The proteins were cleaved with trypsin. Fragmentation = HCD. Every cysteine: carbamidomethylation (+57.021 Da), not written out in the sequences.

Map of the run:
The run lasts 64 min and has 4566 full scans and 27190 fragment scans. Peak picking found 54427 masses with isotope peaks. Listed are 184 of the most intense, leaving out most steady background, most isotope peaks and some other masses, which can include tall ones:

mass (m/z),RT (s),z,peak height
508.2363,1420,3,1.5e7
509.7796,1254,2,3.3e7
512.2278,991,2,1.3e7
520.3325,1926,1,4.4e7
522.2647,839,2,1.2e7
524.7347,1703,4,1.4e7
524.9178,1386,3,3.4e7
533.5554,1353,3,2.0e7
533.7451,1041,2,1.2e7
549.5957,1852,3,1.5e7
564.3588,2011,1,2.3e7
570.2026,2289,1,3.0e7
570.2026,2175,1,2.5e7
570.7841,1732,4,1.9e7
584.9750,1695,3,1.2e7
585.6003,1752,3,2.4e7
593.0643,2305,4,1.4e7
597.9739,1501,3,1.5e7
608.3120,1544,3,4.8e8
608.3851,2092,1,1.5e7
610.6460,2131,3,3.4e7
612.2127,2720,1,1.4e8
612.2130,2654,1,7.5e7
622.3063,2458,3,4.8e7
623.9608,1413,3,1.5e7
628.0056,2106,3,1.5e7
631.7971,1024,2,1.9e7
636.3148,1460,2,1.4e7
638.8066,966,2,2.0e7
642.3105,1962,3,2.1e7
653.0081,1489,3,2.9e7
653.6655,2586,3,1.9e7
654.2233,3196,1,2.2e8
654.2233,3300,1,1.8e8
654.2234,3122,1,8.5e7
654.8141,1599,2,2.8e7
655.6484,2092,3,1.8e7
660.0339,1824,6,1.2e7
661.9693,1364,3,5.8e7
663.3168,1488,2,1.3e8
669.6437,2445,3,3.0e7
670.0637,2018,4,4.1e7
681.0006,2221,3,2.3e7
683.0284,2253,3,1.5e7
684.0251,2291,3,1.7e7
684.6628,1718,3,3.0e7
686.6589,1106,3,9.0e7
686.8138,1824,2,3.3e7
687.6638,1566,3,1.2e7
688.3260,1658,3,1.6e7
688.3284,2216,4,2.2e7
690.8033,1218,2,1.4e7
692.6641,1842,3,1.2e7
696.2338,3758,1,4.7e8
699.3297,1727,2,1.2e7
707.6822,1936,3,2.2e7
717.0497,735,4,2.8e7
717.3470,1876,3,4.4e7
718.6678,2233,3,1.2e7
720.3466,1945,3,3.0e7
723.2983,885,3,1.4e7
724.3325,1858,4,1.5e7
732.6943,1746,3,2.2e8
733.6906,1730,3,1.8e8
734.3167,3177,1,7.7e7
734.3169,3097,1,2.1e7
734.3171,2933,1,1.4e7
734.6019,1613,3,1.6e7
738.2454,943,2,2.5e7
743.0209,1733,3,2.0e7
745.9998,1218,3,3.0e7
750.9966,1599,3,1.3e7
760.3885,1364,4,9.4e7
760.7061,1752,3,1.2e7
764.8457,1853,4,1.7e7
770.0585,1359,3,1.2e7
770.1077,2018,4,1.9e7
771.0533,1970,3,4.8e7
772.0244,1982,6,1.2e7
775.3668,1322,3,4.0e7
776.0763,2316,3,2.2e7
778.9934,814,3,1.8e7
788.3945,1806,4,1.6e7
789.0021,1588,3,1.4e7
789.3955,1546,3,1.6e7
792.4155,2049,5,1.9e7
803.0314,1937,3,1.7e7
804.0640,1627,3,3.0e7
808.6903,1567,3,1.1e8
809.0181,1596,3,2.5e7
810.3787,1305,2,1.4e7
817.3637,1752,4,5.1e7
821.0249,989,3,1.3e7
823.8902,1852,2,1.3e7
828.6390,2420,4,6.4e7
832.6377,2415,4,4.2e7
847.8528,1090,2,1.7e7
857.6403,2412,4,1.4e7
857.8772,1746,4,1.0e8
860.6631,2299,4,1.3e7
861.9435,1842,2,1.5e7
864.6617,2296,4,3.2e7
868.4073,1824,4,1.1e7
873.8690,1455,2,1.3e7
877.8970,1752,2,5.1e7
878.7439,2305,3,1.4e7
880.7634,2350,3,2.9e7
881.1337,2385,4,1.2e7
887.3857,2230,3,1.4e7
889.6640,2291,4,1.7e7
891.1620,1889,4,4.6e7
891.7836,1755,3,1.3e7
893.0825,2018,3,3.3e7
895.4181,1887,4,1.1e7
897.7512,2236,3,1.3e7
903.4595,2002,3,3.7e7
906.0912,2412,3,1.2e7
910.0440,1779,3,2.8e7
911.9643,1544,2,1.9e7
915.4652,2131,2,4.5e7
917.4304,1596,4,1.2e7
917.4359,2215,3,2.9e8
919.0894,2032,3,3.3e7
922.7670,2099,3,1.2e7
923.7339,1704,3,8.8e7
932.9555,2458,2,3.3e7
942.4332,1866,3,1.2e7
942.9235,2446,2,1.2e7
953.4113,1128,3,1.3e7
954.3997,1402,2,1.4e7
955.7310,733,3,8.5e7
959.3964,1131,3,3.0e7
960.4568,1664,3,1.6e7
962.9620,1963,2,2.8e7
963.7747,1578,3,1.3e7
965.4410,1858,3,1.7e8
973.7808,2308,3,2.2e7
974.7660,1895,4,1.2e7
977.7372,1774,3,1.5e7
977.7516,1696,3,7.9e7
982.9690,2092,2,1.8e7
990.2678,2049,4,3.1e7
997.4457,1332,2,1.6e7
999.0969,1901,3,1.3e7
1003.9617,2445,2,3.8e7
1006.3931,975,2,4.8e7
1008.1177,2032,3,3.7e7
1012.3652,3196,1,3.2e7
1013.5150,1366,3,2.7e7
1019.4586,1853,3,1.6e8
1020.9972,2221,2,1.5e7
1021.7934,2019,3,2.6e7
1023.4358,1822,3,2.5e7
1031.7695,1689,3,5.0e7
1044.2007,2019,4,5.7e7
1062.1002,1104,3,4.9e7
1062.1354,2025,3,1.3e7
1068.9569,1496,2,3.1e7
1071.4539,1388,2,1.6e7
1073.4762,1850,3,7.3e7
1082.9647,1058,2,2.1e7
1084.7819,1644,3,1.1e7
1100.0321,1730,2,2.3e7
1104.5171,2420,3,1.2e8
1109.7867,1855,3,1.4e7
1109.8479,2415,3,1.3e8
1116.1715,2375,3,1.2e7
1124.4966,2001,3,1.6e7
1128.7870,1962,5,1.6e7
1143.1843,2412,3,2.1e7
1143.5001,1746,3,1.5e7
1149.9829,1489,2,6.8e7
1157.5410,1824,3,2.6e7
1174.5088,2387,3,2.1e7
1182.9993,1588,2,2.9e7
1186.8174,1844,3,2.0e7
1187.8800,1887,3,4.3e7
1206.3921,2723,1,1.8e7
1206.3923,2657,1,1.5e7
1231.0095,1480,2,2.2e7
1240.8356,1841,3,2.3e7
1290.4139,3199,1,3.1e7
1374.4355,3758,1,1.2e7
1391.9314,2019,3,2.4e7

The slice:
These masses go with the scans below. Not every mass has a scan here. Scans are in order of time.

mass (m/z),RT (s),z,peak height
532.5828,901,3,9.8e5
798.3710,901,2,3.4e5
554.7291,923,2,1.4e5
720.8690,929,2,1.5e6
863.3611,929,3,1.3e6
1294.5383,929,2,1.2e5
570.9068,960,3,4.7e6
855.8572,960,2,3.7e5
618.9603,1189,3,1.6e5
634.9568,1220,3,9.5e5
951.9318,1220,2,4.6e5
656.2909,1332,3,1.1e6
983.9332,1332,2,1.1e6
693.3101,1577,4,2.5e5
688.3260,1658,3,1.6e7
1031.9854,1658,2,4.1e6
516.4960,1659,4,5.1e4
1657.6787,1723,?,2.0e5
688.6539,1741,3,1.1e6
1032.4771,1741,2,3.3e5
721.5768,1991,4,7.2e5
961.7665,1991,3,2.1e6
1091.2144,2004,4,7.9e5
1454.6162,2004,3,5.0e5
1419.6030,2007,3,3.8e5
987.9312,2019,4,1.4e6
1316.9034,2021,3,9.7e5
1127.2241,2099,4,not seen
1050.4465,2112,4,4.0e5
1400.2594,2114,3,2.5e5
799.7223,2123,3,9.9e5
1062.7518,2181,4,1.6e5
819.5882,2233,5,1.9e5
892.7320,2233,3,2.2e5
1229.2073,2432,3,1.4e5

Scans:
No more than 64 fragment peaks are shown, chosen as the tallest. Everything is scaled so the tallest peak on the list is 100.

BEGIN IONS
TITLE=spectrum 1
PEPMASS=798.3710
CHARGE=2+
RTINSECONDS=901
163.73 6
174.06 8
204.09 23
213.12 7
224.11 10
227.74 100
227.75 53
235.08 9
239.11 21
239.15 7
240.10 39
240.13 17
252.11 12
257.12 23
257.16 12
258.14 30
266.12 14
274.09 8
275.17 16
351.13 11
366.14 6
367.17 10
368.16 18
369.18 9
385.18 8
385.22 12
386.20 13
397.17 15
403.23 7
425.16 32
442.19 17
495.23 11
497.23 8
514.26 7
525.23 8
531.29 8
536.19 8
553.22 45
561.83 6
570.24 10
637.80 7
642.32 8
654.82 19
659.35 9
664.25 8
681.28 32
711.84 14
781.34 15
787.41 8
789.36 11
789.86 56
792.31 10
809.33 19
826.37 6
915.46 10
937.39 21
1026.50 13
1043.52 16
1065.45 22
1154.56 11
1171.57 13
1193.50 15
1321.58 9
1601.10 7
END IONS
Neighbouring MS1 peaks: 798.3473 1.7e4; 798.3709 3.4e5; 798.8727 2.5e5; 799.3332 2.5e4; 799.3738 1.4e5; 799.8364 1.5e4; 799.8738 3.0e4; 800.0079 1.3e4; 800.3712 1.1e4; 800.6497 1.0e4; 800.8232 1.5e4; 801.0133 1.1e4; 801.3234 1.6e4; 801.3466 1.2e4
Ion assignments: y2 = 275.17; y3 = 403.23; y4 = 531.29; y5 = 659.35; y6 = 787.41; y7 = 915.46; y8 = 1043.52; y9 = 1171.57; y10++ = 654.82; y11++ = 711.84; b1 = 174.06; b3 = 425.16; b4 = 553.22; b5 = 681.28; b6 = 809.33; b7 = 937.39; b8 = 1065.45; b9 = 1193.50; b10 = 1321.58; y2-H2O = 257.16; y2-NH3 = 258.14; y3-H2O = 385.22; y3-NH3 = 386.20; y4-NH3 = 514.26; y5-NH3 = 642.32; y8-NH3 = 1026.50; y9-NH3 = 1154.56; b4-NH3 = 536.19; b5-NH3 = 664.25; b6-NH3 = 792.31; a3 = 397.17; a6 = 781.34; precursor-H2O++ = 789.36; precursor-NH3++ = 789.86; NH-CO internal = 224.11; NH internal = 252.11; QQ internal = 257.12; HQ internal = 266.12; QQQ internal = 385.18
ID: [+42.0106]-MNHQQQQQQQQK (prob. 99%)

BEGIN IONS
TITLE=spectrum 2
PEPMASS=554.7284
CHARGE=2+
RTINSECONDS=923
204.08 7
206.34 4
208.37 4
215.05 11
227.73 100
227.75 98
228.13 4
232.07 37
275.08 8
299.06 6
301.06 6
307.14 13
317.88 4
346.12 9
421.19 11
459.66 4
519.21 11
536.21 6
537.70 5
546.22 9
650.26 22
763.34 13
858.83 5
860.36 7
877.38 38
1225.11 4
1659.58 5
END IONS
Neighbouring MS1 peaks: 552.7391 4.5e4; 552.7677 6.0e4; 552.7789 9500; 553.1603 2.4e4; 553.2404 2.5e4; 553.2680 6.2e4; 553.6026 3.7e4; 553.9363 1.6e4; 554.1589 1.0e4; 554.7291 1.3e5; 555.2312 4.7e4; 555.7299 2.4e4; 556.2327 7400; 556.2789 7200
Ion assignments: y2 = 307.14; y3 = 421.19; y4 = 536.21; y5 = 650.26; y6 = 763.34; y7 = 877.38; y8++ = 519.21; b2 = 232.07; b3 = 346.12; y7-NH3 = 860.36; a2 = 204.08; precursor-NH3++ = 546.22; NL internal = 228.13; CN internal = 275.08
ID: ACNLNDNCK (prob. 99%)

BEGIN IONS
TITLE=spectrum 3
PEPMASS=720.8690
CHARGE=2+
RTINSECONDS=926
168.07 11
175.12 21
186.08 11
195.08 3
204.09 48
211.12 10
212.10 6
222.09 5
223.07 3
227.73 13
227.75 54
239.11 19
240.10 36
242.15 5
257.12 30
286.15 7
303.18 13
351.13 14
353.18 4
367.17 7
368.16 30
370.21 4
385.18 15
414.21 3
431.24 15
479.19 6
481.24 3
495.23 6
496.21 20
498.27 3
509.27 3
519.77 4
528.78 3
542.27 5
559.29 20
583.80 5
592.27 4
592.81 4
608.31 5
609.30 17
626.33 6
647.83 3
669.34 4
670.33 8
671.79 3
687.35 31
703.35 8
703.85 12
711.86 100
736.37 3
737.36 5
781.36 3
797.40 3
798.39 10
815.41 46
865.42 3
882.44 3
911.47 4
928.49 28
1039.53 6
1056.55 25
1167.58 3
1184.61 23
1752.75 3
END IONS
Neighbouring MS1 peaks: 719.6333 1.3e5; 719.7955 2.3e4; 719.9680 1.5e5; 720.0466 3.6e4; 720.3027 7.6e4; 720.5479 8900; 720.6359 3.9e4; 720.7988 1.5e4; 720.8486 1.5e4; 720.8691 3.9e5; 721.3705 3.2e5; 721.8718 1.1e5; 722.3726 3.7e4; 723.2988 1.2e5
Ion assignments: y1 = 175.12; y2 = 303.18; y3 = 431.24; y4 = 559.29; y5 = 687.35; y6 = 815.41; y7 = 928.49; y8 = 1056.55; y8++ = 528.78; y9 = 1184.61; y9++ = 592.81; b2 = 257.12; b3 = 385.18; b5 = 626.33; b7 = 882.44; y2-NH3 = 286.15; y3-NH3 = 414.21; y4-NH3 = 542.27; y5-NH3 = 670.33; y6-NH3 = 798.39; y7-NH3 = 911.47; y8-NH3 = 1039.53; y9-NH3 = 1167.58; b2-H2O = 239.11; b2-NH3 = 240.10; b3-H2O = 367.17; b3-NH3 = 368.16; b4-H2O = 495.23; b4-NH3 = 496.21; b5-H2O = 608.31; b5-NH3 = 609.30; b6-H2O = 736.37; b6-NH3 = 737.36; b7-NH3 = 865.42; precursor-H2O++ = 711.86; QL internal = 242.15; QQL internal = 370.21; QQQL internal = 498.27
ID: QQQQLQQQQQR (prob. 99%)

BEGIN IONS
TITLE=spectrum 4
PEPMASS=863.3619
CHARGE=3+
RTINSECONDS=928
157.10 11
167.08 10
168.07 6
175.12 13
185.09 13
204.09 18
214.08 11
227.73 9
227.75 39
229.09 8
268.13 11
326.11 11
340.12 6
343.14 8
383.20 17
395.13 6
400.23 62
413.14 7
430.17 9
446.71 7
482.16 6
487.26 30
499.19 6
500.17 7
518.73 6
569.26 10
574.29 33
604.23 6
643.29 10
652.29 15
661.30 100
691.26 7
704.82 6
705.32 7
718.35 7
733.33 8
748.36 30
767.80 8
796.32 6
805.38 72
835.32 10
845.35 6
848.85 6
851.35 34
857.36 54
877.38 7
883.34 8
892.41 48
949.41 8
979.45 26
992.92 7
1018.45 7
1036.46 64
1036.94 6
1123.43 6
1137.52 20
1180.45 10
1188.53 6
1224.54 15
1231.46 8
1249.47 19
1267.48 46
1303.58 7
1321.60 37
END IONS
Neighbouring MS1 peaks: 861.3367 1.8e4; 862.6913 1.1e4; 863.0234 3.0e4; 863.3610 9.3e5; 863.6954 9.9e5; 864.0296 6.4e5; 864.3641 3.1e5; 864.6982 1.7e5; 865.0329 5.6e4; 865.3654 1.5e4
Ion assignments: y1 = 175.12; y4 = 400.23; y5 = 487.26; y6 = 574.29; y8 = 748.36; y9 = 805.38; y10 = 892.41; y10++ = 446.71; y11 = 979.45; y12 = 1036.46; y12++ = 518.73; y13 = 1137.52; y13++ = 569.26; y14 = 1224.54; y15 = 1321.60; y15++ = 661.30; y16++ = 704.82; y17++ = 733.33; y21++ = 877.38; y23++ = 949.41; y24++ = 992.92; b4 = 229.09; b5 = 343.14; b6 = 430.17; b8 = 604.23; b9 = 691.26; b11 = 835.32; b15 = 1123.43; b16 = 1180.45; b17 = 1267.48; y4-NH3 = 383.20; y12-H2O = 1018.45; y15-H2O = 1303.58; y15-H2O++ = 652.29; b5-NH3 = 326.11; b6-NH3 = 413.14; b7-H2O = 499.19; b7-NH3 = 500.17; b17-H2O = 1249.47; precursor-H2O+++ = 857.36; SP-CO internal = 157.10; SP-H2O internal = 167.08; SP internal = 185.09; y16++ 13C = 705.32
ID: GGGGNSSSSGSGSGSGSPSTGSSGSSSSPGAR (prob. 99%)

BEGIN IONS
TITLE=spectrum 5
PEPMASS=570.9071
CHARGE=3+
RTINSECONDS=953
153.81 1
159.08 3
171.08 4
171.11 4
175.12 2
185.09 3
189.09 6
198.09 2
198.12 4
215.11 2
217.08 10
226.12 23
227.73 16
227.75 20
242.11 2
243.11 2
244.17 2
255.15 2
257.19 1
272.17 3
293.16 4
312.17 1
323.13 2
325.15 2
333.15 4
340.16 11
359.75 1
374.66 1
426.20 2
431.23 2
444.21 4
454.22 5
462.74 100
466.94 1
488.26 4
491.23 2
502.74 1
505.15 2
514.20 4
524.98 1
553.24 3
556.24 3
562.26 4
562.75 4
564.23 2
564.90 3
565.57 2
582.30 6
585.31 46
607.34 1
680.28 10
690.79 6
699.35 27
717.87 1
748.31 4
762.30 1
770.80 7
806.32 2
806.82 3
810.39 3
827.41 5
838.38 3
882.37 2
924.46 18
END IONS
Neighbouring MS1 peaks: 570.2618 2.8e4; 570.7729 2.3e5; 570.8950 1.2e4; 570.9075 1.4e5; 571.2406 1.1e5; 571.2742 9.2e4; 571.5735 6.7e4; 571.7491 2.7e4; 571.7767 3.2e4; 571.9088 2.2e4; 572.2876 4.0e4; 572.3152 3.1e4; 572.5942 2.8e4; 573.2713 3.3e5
Ion assignments: y2 = 244.17; y4 = 491.23; y6 = 748.31; y6++ = 374.66; y8++ = 502.74; y11++ = 690.79; y12++ = 770.80; y12+++ = 514.20; y13++ = 806.32; b2 = 171.11; precursor-H2O+++ = 564.90; y13++ 13C = 806.82
ID: VACTCDQKPCSCPK (prob. 90%)
Likely interfering peptide: SEPQNPGGAAGR/2 at m/z 570.77, with y1 = 175.12; b2 = 217.08; y5 = 431.23; y6 = 488.26; b5 = 556.24; y7 = 585.31; y8 = 699.35; y9 = 827.41; y10 = 924.46

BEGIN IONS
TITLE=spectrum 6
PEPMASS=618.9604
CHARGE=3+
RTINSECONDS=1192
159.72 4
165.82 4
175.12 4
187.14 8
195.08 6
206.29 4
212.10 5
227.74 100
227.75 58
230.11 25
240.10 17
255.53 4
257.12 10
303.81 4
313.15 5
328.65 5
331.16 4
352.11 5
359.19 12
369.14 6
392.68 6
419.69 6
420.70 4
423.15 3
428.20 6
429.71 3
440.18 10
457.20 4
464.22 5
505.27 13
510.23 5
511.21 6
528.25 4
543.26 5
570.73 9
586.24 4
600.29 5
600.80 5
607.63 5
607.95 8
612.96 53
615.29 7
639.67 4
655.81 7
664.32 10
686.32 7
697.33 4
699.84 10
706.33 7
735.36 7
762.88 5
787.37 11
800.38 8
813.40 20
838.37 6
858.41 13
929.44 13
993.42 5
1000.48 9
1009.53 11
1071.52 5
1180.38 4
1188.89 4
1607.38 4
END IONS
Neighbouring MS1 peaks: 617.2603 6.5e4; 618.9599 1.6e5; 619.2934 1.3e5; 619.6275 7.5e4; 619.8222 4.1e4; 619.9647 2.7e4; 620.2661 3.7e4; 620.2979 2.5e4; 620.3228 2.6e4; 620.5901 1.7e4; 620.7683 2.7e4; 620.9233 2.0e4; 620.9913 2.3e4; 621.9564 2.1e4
Ion assignments: y1 = 175.12; y5 = 615.29; y6 = 686.32; y7 = 787.37; y8 = 858.41; y8++ = 429.71; y9 = 929.44; y10 = 1000.48; y11 = 1071.52; y12++ = 600.29; y13++ = 664.32; y14++ = 699.84; y15++ = 735.36; b2 = 257.12; b4 = 457.20; b5 = 528.25; y8-H2O++ = 420.70; y13-NH3++ = 655.81; b2-NH3 = 240.10; b3-NH3 = 369.14; b4-NH3 = 440.18; b5-H2O = 510.23; b5-NH3 = 511.21; b8-NH3 = 838.37; precursor-H2O+++ = 612.96; ATAS internal = 331.16; y12++ 13C = 600.80
ID: QQEAAQQAAAATASEHSR (prob. 99%)

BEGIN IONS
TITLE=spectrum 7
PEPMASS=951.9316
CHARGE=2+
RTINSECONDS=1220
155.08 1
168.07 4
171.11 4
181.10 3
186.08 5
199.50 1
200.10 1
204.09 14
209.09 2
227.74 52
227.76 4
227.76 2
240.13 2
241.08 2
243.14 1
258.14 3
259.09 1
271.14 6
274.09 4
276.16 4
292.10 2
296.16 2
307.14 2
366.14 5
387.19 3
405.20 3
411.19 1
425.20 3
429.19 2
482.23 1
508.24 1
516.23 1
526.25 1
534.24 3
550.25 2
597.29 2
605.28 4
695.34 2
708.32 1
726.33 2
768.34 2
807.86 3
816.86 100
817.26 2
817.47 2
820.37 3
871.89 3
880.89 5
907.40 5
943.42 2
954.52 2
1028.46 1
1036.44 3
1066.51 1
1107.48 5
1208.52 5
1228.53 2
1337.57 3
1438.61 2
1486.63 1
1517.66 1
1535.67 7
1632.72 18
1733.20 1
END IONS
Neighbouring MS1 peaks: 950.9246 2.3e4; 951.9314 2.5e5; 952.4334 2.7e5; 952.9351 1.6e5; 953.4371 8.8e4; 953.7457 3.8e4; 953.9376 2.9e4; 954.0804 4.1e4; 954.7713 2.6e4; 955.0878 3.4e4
Ion assignments: y2 = 276.16; y3 = 405.20; y4 = 534.24; y5 = 605.28; y7 = 820.37; y8 = 907.40; y9 = 1036.44; y10 = 1107.48; y11 = 1208.52; y12 = 1337.57; y13 = 1438.61; y14 = 1535.67; y14++ = 768.34; y15 = 1632.72; y15++ = 816.86; y16++ = 880.89; b3 = 271.14; b7 = 695.34; y2-H2O = 258.14; y3-H2O = 387.19; y4-H2O = 516.23; y14-H2O = 1517.66; y15-H2O++ = 807.86; y16-H2O++ = 871.89; a3 = 243.14; precursor-NH3++ = 943.42; AQ internal = 200.10; EE-H2O internal = 241.08; EE internal = 259.09; PPT internal = 296.16; PPTE internal = 425.20; PTET internal = 429.19; PPTET internal = 526.25; PPTETA internal = 597.29
ID: AAQPPTETAESSQAEEEK (prob. 99%)

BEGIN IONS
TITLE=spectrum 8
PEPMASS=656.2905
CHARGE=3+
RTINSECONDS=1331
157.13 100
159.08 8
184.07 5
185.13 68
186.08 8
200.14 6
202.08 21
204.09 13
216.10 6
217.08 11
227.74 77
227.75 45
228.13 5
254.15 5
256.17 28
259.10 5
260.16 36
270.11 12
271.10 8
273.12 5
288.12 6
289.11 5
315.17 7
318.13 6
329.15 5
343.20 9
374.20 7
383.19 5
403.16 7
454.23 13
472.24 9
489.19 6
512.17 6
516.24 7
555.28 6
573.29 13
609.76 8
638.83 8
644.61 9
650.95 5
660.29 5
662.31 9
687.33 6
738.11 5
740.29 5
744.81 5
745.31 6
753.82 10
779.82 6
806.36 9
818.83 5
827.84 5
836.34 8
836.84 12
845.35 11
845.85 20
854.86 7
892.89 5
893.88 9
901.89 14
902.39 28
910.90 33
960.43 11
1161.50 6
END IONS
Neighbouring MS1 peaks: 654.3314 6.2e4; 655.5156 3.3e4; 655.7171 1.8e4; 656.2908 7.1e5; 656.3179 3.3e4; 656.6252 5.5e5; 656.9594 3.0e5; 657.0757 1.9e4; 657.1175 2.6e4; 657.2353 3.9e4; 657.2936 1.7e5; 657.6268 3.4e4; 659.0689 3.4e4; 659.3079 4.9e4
Ion assignments: y2 = 260.16; y3 = 374.20; y6 = 662.31; y8 = 806.36; b2 = 185.13; b3 = 256.17; b4 = 343.20; b5 = 472.24; b6 = 573.29; b7 = 687.33; b10 = 960.43; b12 = 1161.50; y9-H2O = 902.39; b5-H2O = 454.23; b6-H2O = 555.28; a2 = 157.13; AS internal = 159.08; SN-H2O internal = 184.07; NI-CO internal = 200.14; SN internal = 202.08; TN internal = 216.10; SE internal = 217.08; NI internal = 228.13; SNG internal = 259.10; ASE-H2O internal = 270.11; SNS-H2O internal = 271.10; TNG internal = 273.12; ASE internal = 288.12; SNS internal = 289.11; SNI internal = 315.17; SET internal = 318.13; NSSN internal = 403.16
ID: ALASETNGTDSNGSNSSNIQ (prob. 99%)

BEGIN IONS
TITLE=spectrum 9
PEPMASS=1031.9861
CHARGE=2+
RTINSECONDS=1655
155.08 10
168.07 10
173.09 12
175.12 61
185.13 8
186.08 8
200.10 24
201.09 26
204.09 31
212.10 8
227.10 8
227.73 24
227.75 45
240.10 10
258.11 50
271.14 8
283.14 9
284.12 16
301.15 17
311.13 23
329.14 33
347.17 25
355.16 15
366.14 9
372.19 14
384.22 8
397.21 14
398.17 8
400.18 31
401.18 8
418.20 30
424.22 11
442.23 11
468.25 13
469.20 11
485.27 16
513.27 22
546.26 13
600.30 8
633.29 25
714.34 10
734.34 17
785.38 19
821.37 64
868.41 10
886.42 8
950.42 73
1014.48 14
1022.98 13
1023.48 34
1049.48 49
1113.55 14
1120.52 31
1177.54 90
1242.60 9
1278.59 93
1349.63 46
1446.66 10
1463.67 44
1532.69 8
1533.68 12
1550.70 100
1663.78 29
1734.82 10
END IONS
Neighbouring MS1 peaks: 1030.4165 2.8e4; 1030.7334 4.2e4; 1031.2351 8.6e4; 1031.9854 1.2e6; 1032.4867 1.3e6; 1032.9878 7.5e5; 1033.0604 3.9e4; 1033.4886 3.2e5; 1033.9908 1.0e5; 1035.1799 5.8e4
Ion assignments: y1 = 175.12; y3 = 347.17; y4 = 418.20; y5 = 546.26; y6 = 633.29; y7 = 734.34; y8 = 821.37; y9 = 950.42; y10 = 1049.48; y11 = 1120.52; y12 = 1177.54; y13 = 1278.59; y14 = 1349.63; y15 = 1463.67; y16 = 1550.70; y17 = 1663.78; y18 = 1734.82; b2 = 201.09; b3 = 258.11; b4 = 329.14; b5 = 400.18; b6 = 513.27; b7 = 600.30; b8 = 714.34; b9 = 785.38; b10 = 886.42; b12 = 1014.48; b13 = 1113.55; b14 = 1242.60; y4-NH3 = 401.18; y16-H2O = 1532.69; y16-NH3 = 1533.68; b3-H2O = 240.10; b4-H2O = 311.13; b10-H2O = 868.41; a2 = 173.09; a4 = 301.15; a5 = 372.19; a6 = 485.27; precursor-H2O++ = 1022.98; precursor-NH3++ = 1023.48; AL internal = 185.13; QA internal = 200.10
ID: AEGAALSNATGAVESTSQAGDR (prob. 99%)

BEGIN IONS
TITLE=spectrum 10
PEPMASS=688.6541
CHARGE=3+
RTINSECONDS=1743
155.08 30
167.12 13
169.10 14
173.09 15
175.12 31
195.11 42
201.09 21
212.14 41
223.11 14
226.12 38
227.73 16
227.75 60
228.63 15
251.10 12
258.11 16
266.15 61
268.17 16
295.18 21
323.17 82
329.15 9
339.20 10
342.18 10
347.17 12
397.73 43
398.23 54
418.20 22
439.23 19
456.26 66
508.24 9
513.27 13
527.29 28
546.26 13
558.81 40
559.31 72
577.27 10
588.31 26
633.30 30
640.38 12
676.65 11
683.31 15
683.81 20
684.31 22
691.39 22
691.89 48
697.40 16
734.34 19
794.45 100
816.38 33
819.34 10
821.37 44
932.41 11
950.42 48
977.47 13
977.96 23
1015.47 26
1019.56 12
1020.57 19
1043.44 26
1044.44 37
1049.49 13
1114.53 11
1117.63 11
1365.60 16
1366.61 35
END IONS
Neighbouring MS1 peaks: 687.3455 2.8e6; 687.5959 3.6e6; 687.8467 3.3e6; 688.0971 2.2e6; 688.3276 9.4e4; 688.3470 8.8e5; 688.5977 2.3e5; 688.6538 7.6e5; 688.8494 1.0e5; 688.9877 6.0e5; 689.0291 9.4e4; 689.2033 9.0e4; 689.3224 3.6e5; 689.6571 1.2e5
Against scan 9, the neutral mass is about 0.98 Da heavier. The peaks in common include scan 9's y3, y4, y5, y6, y7, y8, y9 and y10. Moved by the same mass: scan 9's b12 to 1015.47, b13 to 1114.53.
Ion assignments: y1 = 175.12; y3 = 347.17; y4 = 418.20; y5 = 546.26; y6 = 633.30; y7 = 734.34; y8 = 821.37; y9 = 950.42; y10 = 1049.49; b2 = 201.09; b3 = 258.11; b4 = 329.15; b6 = 513.27; b12 = 1015.47; b13 = 1114.53; y9-H2O = 932.41; a2 = 173.09
ID: AEGAALSN[+0.9840]ATGAVESTSQAGDR (prob. 90%)

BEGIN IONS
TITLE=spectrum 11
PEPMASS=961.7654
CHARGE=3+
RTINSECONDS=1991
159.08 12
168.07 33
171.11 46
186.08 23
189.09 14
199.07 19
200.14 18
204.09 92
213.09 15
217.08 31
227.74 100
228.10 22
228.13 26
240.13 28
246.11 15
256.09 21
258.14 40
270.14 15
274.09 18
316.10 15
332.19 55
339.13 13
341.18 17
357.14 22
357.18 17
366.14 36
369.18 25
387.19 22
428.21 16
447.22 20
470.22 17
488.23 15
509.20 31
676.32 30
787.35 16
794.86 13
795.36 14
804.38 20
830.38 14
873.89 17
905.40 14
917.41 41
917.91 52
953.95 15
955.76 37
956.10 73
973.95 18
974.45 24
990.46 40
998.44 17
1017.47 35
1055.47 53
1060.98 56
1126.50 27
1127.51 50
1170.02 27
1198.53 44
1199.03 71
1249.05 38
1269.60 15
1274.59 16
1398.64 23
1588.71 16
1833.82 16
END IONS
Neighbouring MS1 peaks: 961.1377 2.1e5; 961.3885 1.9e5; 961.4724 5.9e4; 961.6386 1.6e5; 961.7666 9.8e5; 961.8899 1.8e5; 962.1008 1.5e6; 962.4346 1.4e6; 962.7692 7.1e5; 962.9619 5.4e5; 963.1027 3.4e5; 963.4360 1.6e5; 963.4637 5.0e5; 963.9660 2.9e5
Ion assignments: y3 = 332.19; y4 = 447.22; y6 = 676.32; y7 = 804.38; y8 = 990.46; y9 = 1127.51; y10 = 1274.59; y13 = 1588.71; y13++ = 794.86; y14++ = 830.38; y15++ = 873.89; y16 = 1833.82; y16++ = 917.41; y17++ = 973.95; y18++ = 1017.47; y19++ = 1060.98; y20++ = 1126.50; y21++ = 1170.02; y22++ = 1198.53; y23++ = 1249.05; b2 = 171.11; b3 = 258.14; b4 = 387.19; b5 = 488.23; y7-NH3 = 787.35; b3-H2O = 240.13; b4-H2O = 369.18; b5-H2O = 470.22; precursor-H2O+++ = 955.76; precursor-NH3+++ = 956.10; TG internal = 159.08; SE-CO internal = 189.09; SE-H2O internal = 199.07; SE internal = 217.08; TGS-H2O internal = 228.10; TGS internal = 246.11; y13++ 13C = 795.36; y16++ 13C = 917.91; y17++ 13C = 974.45; y22++ 13C = 1199.03
ID: LGSETGSMSSISSAGEQFHWQTQDGQK (prob. 99%)

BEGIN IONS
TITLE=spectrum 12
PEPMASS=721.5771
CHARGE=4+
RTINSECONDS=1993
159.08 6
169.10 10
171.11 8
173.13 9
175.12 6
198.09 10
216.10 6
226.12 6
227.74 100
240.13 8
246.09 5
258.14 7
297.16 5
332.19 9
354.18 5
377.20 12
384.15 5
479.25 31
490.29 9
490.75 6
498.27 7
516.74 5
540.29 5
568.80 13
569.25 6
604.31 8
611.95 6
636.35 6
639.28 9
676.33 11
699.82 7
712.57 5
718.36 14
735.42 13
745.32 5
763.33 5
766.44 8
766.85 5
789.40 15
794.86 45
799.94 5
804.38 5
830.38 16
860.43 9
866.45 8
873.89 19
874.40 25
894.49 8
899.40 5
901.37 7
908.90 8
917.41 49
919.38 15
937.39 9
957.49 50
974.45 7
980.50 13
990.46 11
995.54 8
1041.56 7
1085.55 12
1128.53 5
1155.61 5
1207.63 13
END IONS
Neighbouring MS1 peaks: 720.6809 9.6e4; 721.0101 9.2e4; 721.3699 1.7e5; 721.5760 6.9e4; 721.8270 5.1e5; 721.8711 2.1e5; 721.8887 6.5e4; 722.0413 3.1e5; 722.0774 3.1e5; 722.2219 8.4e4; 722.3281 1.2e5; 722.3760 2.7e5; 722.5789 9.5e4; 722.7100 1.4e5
Same neutral mass as scan 11, at another charge and at about the same time. The peaks in common include scan 11's y3, y6, y7, y8, y13++, y14++, y15++ and y16++.
Ion assignments: y3 = 332.19; y6 = 676.33; y7 = 804.38; y8 = 990.46; y13++ = 794.86; y14++ = 830.38; y15++ = 873.89; y16++ = 917.41; y16+++ = 611.95; b2 = 171.11; b3 = 258.14; b8 = 763.33; b10 = 937.39; y16-NH3++ = 908.90; b3-H2O = 240.13; b8-H2O = 745.32; b10-H2O = 919.38; SAG-H2O internal = 198.09; SAG internal = 216.10; y15++ 13C = 874.40
ID: LGSETGSMSSISSAGEQFHWQTQDGQK (prob. 90%)

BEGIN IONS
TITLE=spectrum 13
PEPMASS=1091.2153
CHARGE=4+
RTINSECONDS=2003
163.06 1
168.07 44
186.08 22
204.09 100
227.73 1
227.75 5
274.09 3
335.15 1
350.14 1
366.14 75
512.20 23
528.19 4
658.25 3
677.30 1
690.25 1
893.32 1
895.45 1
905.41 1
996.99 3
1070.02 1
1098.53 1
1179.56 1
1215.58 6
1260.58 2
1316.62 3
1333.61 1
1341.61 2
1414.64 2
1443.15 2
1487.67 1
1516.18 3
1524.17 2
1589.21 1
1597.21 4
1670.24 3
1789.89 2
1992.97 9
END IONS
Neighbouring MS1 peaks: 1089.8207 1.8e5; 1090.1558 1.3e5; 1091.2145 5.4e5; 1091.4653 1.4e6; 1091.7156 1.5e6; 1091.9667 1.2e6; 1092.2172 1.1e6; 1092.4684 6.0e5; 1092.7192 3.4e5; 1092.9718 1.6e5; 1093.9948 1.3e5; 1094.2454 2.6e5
Ion assignments: y2 = 335.15; y5 = 677.30; y7 = 905.41; y10 = 1215.58; y11 = 1316.62; oxonium HexNAc-2H2O = 168.07; oxonium HexNAc-H2O = 186.08; oxonium HexNAc = 204.09; oxonium NeuAc-H2O = 274.09; oxonium HexHexNAc = 366.14; oxonium HexHexNAcFuc = 512.20; oxonium Hex2HexNAc = 528.19; Y0++ = 895.45; Y1++ = 996.99; Y1+Fuc++ = 1070.02; Y2++ = 1098.53; Y3++ = 1179.56; Y4++ = 1260.58; Y5++ = 1341.61; Y0 = 1789.89; Y1 = 1992.97
ID: FLNVTPNVEVNVECR carrying about 2571 Da of N-glycan of unsettled composition, taking the precursor as the M+1 isotope peak (prob. 90%)

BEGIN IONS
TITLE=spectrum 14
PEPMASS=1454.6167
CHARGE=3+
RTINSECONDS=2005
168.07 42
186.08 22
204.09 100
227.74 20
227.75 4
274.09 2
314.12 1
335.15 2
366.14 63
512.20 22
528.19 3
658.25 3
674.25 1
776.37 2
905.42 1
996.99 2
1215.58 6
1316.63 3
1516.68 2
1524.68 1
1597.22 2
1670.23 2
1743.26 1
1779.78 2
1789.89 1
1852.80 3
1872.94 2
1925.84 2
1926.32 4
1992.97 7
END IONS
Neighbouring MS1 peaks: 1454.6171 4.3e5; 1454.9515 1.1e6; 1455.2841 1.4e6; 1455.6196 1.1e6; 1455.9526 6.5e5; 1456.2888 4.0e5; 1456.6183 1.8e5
Ion assignments: y2 = 335.15; y6 = 776.37; y7 = 905.42; y10 = 1215.58; y11 = 1316.63; oxonium HexNAc-2H2O = 168.07; oxonium HexNAc-H2O = 186.08; oxonium HexNAc = 204.09; oxonium NeuAc-H2O = 274.09; oxonium HexHexNAc = 366.14; oxonium HexHexNAcFuc = 512.20; oxonium Hex2HexNAc = 528.19; Y1++ = 996.99; Y0 = 1789.89; Y1 = 1992.97
ID: FLNVTPNVEVNVECR, glycosylated (about 2571 Da of glycan, composition uncertain), taking the precursor as the M+1 isotope peak (prob. 90%)

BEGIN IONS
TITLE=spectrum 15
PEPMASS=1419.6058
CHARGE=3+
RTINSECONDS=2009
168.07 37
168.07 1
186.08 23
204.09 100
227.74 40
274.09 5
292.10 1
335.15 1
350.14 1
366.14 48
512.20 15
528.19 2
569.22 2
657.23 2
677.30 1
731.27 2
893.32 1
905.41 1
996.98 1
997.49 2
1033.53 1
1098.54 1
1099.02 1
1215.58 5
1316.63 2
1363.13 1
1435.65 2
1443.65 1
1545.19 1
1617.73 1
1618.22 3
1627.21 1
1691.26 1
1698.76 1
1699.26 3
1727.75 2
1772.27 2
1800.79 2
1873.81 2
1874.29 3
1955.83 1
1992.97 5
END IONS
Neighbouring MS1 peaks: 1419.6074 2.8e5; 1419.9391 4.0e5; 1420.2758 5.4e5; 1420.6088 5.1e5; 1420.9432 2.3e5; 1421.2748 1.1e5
Ion assignments: y2 = 335.15; y5 = 677.30; y7 = 905.41; y10 = 1215.58; y11 = 1316.63; b9-NH3 = 997.49; oxonium HexNAc-2H2O = 168.07; oxonium HexNAc-H2O = 186.08; oxonium HexNAc = 204.09; oxonium NeuAc-H2O = 274.09; oxonium NeuAc = 292.10; oxonium HexHexNAc = 366.14; oxonium HexHexNAcFuc = 512.20; oxonium Hex2HexNAc = 528.19; oxonium HexHexNAcNeuAc = 657.23; Y1++ = 996.98; Y2++ = 1098.54; Y1 = 1992.97
ID: FLN[+2465.8937]VTPNVEVNVECR via the M+1 peak (prob. 90%)

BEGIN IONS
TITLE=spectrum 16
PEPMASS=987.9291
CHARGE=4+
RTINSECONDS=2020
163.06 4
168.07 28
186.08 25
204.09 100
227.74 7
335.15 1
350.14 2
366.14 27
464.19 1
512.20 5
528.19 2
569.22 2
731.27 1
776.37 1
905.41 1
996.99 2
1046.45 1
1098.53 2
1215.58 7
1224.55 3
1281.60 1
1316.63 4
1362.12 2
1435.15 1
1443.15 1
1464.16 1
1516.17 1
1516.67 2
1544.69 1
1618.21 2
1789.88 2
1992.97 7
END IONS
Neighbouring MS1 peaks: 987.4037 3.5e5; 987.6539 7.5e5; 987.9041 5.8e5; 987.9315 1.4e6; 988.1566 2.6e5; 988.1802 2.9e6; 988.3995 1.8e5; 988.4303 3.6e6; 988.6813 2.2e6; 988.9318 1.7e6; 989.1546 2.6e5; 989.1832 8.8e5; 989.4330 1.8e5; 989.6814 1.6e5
Ion assignments: y2 = 335.15; y3 = 464.19; y6 = 776.37; y7 = 905.41; y10 = 1215.58; y11 = 1316.63; oxonium HexNAc-2H2O = 168.07; oxonium HexNAc-H2O = 186.08; oxonium HexNAc = 204.09; oxonium HexHexNAc = 366.14; oxonium HexHexNAcFuc = 512.20; oxonium Hex2HexNAc = 528.19; Y1++ = 996.99; Y2++ = 1098.53; Y0 = 1789.88; Y1 = 1992.97
ID: FLNVTPNVEVNVECR with an N-glycan of about 2159 Da, composition not settled (prob. 90%)

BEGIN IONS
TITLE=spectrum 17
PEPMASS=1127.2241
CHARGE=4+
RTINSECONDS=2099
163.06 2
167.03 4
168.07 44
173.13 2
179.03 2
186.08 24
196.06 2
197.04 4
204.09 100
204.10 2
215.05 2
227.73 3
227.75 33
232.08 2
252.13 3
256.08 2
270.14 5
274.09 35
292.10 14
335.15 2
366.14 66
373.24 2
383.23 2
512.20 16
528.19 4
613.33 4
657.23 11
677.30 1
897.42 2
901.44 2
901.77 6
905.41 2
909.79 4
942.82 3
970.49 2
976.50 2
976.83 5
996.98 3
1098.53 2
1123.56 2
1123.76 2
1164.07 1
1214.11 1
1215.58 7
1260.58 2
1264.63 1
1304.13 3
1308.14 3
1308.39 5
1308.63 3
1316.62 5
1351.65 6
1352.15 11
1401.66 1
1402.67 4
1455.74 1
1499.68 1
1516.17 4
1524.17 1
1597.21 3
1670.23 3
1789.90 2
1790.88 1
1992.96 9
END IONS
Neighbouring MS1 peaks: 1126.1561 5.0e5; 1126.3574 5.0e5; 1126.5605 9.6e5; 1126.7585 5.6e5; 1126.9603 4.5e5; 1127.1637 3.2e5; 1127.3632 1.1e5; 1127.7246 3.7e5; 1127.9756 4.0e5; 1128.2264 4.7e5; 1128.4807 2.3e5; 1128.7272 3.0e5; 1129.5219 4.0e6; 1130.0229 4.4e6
Ion assignments: y2 = 335.15; y5 = 677.30; y7 = 905.41; y10 = 1215.58; y11 = 1316.62; b13 = 1455.74; oxonium HexNAc-2H2O = 168.07; oxonium HexNAc-H2O = 186.08; oxonium HexNAc = 204.09; oxonium NeuAc-H2O = 274.09; oxonium NeuAc = 292.10; oxonium HexHexNAc = 366.14; oxonium HexHexNAcFuc = 512.20; oxonium Hex2HexNAc = 528.19; oxonium HexHexNAcNeuAc = 657.23; Y1++ = 996.98; Y2++ = 1098.53; Y4++ = 1260.58; Y0 = 1789.90; Y1 = 1992.96
ID: FLN[+2715.9626]VTPNVEVNVECR (prob. 90%)

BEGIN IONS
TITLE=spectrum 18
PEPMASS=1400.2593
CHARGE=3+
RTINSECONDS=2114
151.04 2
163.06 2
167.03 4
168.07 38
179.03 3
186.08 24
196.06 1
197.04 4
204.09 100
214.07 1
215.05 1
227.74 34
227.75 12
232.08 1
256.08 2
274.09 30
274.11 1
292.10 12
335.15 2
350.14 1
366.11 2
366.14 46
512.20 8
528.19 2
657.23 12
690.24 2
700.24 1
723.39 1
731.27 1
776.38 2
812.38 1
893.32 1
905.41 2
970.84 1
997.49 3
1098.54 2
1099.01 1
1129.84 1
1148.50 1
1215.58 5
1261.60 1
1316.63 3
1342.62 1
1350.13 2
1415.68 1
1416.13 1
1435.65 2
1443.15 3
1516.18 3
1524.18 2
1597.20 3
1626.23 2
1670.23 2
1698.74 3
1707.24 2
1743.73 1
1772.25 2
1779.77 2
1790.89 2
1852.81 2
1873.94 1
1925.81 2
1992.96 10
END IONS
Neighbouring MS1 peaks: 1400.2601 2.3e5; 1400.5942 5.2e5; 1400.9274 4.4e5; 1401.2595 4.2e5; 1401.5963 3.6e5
Ion assignments: y2 = 335.15; y6 = 776.38; y7 = 905.41; y10 = 1215.58; y11 = 1316.63; y12 = 1415.68; b9-NH3 = 997.49; oxonium HexNAc-2H2O = 168.07; oxonium HexNAc-H2O = 186.08; oxonium HexNAc = 204.09; oxonium NeuAc-H2O = 274.09; oxonium NeuAc = 292.10; oxonium HexHexNAc = 366.14; oxonium HexHexNAcFuc = 512.20; oxonium Hex2HexNAc = 528.19; oxonium HexHexNAcNeuAc = 657.23; Y2++ = 1098.54; Y1 = 1992.96
ID: FLNVTPNVEVNVECR, glycosylated (about 2409 Da of glycan, composition uncertain) (prob. 90%)

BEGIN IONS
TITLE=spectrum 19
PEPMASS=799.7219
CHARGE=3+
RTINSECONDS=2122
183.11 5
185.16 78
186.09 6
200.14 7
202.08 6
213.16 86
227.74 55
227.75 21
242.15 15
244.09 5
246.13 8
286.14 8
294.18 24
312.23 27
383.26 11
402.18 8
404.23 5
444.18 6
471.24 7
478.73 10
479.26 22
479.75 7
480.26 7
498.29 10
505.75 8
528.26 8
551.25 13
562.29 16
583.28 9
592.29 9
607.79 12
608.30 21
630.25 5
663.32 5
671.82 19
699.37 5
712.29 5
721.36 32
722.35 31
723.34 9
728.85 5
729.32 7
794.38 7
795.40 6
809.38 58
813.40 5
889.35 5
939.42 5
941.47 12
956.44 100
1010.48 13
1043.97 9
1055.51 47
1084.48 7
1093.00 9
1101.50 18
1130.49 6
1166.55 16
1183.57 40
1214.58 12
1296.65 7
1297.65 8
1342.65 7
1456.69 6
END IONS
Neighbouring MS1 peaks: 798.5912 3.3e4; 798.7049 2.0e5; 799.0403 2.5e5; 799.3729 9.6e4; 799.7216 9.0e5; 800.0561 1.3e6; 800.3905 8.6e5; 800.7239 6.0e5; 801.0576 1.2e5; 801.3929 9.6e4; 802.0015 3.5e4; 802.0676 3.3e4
Ion assignments: y2 = 294.18; y4 = 479.26; y5 = 608.30; y6 = 722.35; y7 = 809.38; y8 = 956.44; y8++ = 478.73; y9 = 1055.51; y9++ = 528.26; y10 = 1183.57; y10++ = 592.29; y11 = 1296.65; y12 = 1456.69; y12++ = 728.85; y19++ = 1093.00; b2 = 213.16; b3 = 312.23; b4 = 383.26; b5 = 498.29; b7 = 699.37; b8 = 813.40; b9 = 941.47; b10 = 1101.50; b11 = 1214.58; b12 = 1342.65; y3-H2O = 404.23; y8-NH3 = 939.42; y10-NH3 = 1166.55; y10-H2O++ = 583.28; b8-H2O = 795.40; a2 = 185.16; GQ internal = 186.09; SN internal = 202.08; IQ internal = 242.15; NE internal = 244.09; VAD internal = 286.14; QCI internal = 402.18; SNNQ internal = 444.18; y11 13C = 1297.65
ID: IVVADSNNQCIQVFSNEGQFK (prob. 99%)

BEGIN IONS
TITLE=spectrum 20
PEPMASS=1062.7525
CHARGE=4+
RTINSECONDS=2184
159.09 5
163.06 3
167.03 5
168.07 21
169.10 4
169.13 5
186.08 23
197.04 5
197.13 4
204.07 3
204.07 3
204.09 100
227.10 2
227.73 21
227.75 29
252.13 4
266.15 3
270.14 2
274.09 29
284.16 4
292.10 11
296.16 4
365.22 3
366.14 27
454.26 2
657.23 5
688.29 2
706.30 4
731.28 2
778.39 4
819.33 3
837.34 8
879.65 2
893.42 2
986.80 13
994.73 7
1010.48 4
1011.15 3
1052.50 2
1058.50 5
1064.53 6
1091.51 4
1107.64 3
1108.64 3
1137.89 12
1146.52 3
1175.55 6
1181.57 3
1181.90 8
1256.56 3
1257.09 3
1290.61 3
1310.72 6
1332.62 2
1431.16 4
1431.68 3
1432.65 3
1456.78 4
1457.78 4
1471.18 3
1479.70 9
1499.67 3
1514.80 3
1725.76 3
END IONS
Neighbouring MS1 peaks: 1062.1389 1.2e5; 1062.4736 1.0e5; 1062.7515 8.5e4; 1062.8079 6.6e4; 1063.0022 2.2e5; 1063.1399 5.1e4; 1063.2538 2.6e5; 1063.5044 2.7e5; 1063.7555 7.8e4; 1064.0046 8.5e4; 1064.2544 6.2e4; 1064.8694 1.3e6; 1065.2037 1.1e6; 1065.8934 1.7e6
Ion assignments: y8 = 893.42; y13 = 1499.67; y15 = 1725.76; y25++ = 1431.16; y26++ = 1479.70; y26+++ = 986.80; y27+++ = 1010.48; y31+++ = 1137.89; y32+++ = 1181.57; b7 = 706.30; b8 = 837.34; b13 = 1290.61; y20-NH3++ = 1146.52; y26-NH3++ = 1471.18; b7-H2O = 688.29; b8-H2O = 819.33; precursor-NH3++++ = 1058.50; immonium W = 159.09; y32+++ 13C = 1181.90
ID: GSEPATYMPVSVAPPTPAWQPETKPEPAWHDQDETSSVK (prob. 60%)

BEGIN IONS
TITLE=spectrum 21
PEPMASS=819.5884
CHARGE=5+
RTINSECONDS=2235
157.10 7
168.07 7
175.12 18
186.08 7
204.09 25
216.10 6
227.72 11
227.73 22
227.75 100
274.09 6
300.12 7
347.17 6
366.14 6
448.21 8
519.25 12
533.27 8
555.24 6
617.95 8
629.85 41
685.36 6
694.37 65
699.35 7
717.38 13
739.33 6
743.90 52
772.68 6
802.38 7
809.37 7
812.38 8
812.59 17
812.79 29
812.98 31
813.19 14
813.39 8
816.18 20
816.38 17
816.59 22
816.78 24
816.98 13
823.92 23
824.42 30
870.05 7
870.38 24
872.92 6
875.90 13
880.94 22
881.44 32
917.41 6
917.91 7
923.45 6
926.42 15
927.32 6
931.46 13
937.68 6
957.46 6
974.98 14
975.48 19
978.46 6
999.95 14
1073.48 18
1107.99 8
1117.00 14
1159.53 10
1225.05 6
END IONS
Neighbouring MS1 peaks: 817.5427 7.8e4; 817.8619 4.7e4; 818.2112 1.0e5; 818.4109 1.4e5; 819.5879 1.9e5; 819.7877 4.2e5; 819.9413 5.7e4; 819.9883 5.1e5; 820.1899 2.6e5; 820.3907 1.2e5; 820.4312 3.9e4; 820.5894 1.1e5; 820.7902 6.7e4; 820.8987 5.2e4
Ion assignments: y1 = 175.12; y3 = 347.17; y4 = 448.21; y5 = 519.25; y7 = 717.38; y13++ = 629.85; y14++ = 694.37; y15++ = 743.90; y16++ = 823.92; y17++ = 880.94; y18++ = 931.46; y19++ = 974.98; b3 = 300.12; b8 = 927.32; b15++ = 875.90; b16++ = 926.42; b16+++ = 617.95; b17++ = 999.95; b18++ = 1073.48; b19++ = 1117.00; b22+++ = 870.05; b31+++ = 1159.53; y4-NH3++ = 216.10; y14-H2O++ = 685.36; b16-H2O++ = 917.41; b19-H2O++ = 1107.99; a2 = 157.10; precursor-NH3^5 = 816.18; precursor-NH3^5 13C = 816.38; y16++ 13C = 824.42; y17++ 13C = 881.44; b16-H2O++ 13C = 917.91; y19++ 13C = 975.48
ID: SPDCTHDNPLETRNITFFSTNCVEGTARGVVVATGDR (prob. 99%)

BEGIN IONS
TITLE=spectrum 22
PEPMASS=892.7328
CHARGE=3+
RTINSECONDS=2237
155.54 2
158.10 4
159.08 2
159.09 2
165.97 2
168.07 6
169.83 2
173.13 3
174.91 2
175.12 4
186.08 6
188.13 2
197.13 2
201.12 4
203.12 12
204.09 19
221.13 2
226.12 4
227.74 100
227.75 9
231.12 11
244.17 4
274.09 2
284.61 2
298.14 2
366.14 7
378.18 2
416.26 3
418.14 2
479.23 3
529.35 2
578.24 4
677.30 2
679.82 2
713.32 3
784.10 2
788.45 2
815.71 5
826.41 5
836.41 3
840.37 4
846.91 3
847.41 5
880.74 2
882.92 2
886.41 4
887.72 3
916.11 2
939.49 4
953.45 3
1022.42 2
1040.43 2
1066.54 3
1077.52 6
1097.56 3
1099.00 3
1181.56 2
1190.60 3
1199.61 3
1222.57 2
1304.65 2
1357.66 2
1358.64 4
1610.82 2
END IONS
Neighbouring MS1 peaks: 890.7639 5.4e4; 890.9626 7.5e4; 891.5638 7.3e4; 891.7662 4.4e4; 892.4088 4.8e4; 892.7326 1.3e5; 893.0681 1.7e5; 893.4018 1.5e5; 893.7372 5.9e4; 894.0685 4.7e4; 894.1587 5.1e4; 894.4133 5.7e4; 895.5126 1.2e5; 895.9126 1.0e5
Ion assignments: y1 = 175.12; y3 = 416.26; y4 = 529.35; y6 = 788.45; y8 = 1077.52; y9 = 1190.60; y10 = 1304.65; y13++ = 846.91; immonium W = 159.09; y13++ 13C = 847.41
ID: WTCTSSSSSPQYNICEQMIQIR (prob. 90%)

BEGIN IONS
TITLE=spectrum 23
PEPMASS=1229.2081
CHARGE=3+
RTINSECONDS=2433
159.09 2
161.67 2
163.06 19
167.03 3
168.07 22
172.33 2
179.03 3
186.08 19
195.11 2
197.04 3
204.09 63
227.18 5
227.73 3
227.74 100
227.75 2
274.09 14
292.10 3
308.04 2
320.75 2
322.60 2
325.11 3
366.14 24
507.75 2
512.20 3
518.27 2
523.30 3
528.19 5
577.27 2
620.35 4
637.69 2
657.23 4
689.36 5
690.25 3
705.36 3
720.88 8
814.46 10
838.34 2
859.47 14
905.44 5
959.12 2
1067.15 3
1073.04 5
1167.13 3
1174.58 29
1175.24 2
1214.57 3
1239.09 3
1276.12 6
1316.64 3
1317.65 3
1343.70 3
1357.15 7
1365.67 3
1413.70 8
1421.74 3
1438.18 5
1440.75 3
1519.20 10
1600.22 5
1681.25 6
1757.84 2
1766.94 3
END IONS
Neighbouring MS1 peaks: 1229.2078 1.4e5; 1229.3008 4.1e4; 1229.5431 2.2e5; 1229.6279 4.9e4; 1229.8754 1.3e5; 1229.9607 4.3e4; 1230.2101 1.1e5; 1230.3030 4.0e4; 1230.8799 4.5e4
Ion assignments: no ion series assigned
ID: none found

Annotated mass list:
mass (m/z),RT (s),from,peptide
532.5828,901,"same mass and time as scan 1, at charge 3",[+42.0106]-MNHQQQQQQQQK
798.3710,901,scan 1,[+42.0106]-MNHQQQQQQQQK
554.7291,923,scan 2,ACNLNDNCK
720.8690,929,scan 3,QQQQLQQQQQR
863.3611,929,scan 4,GGGGNSSSSGSGSGSGSPSTGSSGSSSSPGAR
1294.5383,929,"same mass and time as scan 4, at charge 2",GGGGNSSSSGSGSGSGSPSTGSSGSSSSPGAR
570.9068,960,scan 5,VACTCDQKPCSCPK
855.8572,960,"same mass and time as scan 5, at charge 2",VACTCDQKPCSCPK
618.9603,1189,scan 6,QQEAAQQAAAATASEHSR
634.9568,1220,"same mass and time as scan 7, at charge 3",AAQPPTETAESSQAEEEK
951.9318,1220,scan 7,AAQPPTETAESSQAEEEK
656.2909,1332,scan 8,ALASETNGTDSNGSNSSNIQ
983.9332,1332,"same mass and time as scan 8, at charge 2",ALASETNGTDSNGSNSSNIQ
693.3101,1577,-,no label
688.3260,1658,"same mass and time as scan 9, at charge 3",AEGAALSNATGAVESTSQAGDR
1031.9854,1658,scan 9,AEGAALSNATGAVESTSQAGDR
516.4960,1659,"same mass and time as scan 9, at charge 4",AEGAALSNATGAVESTSQAGDR
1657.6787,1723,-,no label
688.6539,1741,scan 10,AEGAALSN[+0.9840]ATGAVESTSQAGDR
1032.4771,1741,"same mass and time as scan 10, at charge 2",AEGAALSN[+0.9840]ATGAVESTSQAGDR
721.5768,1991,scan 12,LGSETGSMSSISSAGEQFHWQTQDGQK
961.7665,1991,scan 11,LGSETGSMSSISSAGEQFHWQTQDGQK
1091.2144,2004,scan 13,"FLNVTPNVEVNVECR with an N-glycan of about 2571 Da, composition not settled, taking the precursor as the M+1 isotope peak"
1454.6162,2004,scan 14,"FLNVTPNVEVNVECR, glycosylated (about 2571 Da of glycan, composition uncertain), taking the precursor as the M+1 isotope peak"
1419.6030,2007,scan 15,FLN[+2465.8937]VTPNVEVNVECR via the M+1 peak
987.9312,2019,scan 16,FLNVTPNVEVNVECR carrying about 2159 Da of N-glycan of unsettled composition
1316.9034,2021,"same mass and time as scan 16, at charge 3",FLNVTPNVEVNVECR carrying about 2159 Da of N-glycan of unsettled composition
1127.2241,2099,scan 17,FLN[+2715.9626]VTPNVEVNVECR
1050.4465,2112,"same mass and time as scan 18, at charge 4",FLNVTPNVEVNVECR carrying about 2409 Da of N-glycan of unsettled composition
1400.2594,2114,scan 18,"FLNVTPNVEVNVECR, glycosylated (about 2409 Da of glycan, composition uncertain)"
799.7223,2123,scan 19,IVVADSNNQCIQVFSNEGQFK
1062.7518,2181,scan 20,GSEPATYMPVSVAPPTPAWQPETKPEPAWHDQDETSSVK (uncertain)
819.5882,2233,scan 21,SPDCTHDNPLETRNITFFSTNCVEGTARGVVVATGDR
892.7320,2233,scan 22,WTCTSSSSSPQYNICEQMIQIR
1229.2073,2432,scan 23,no label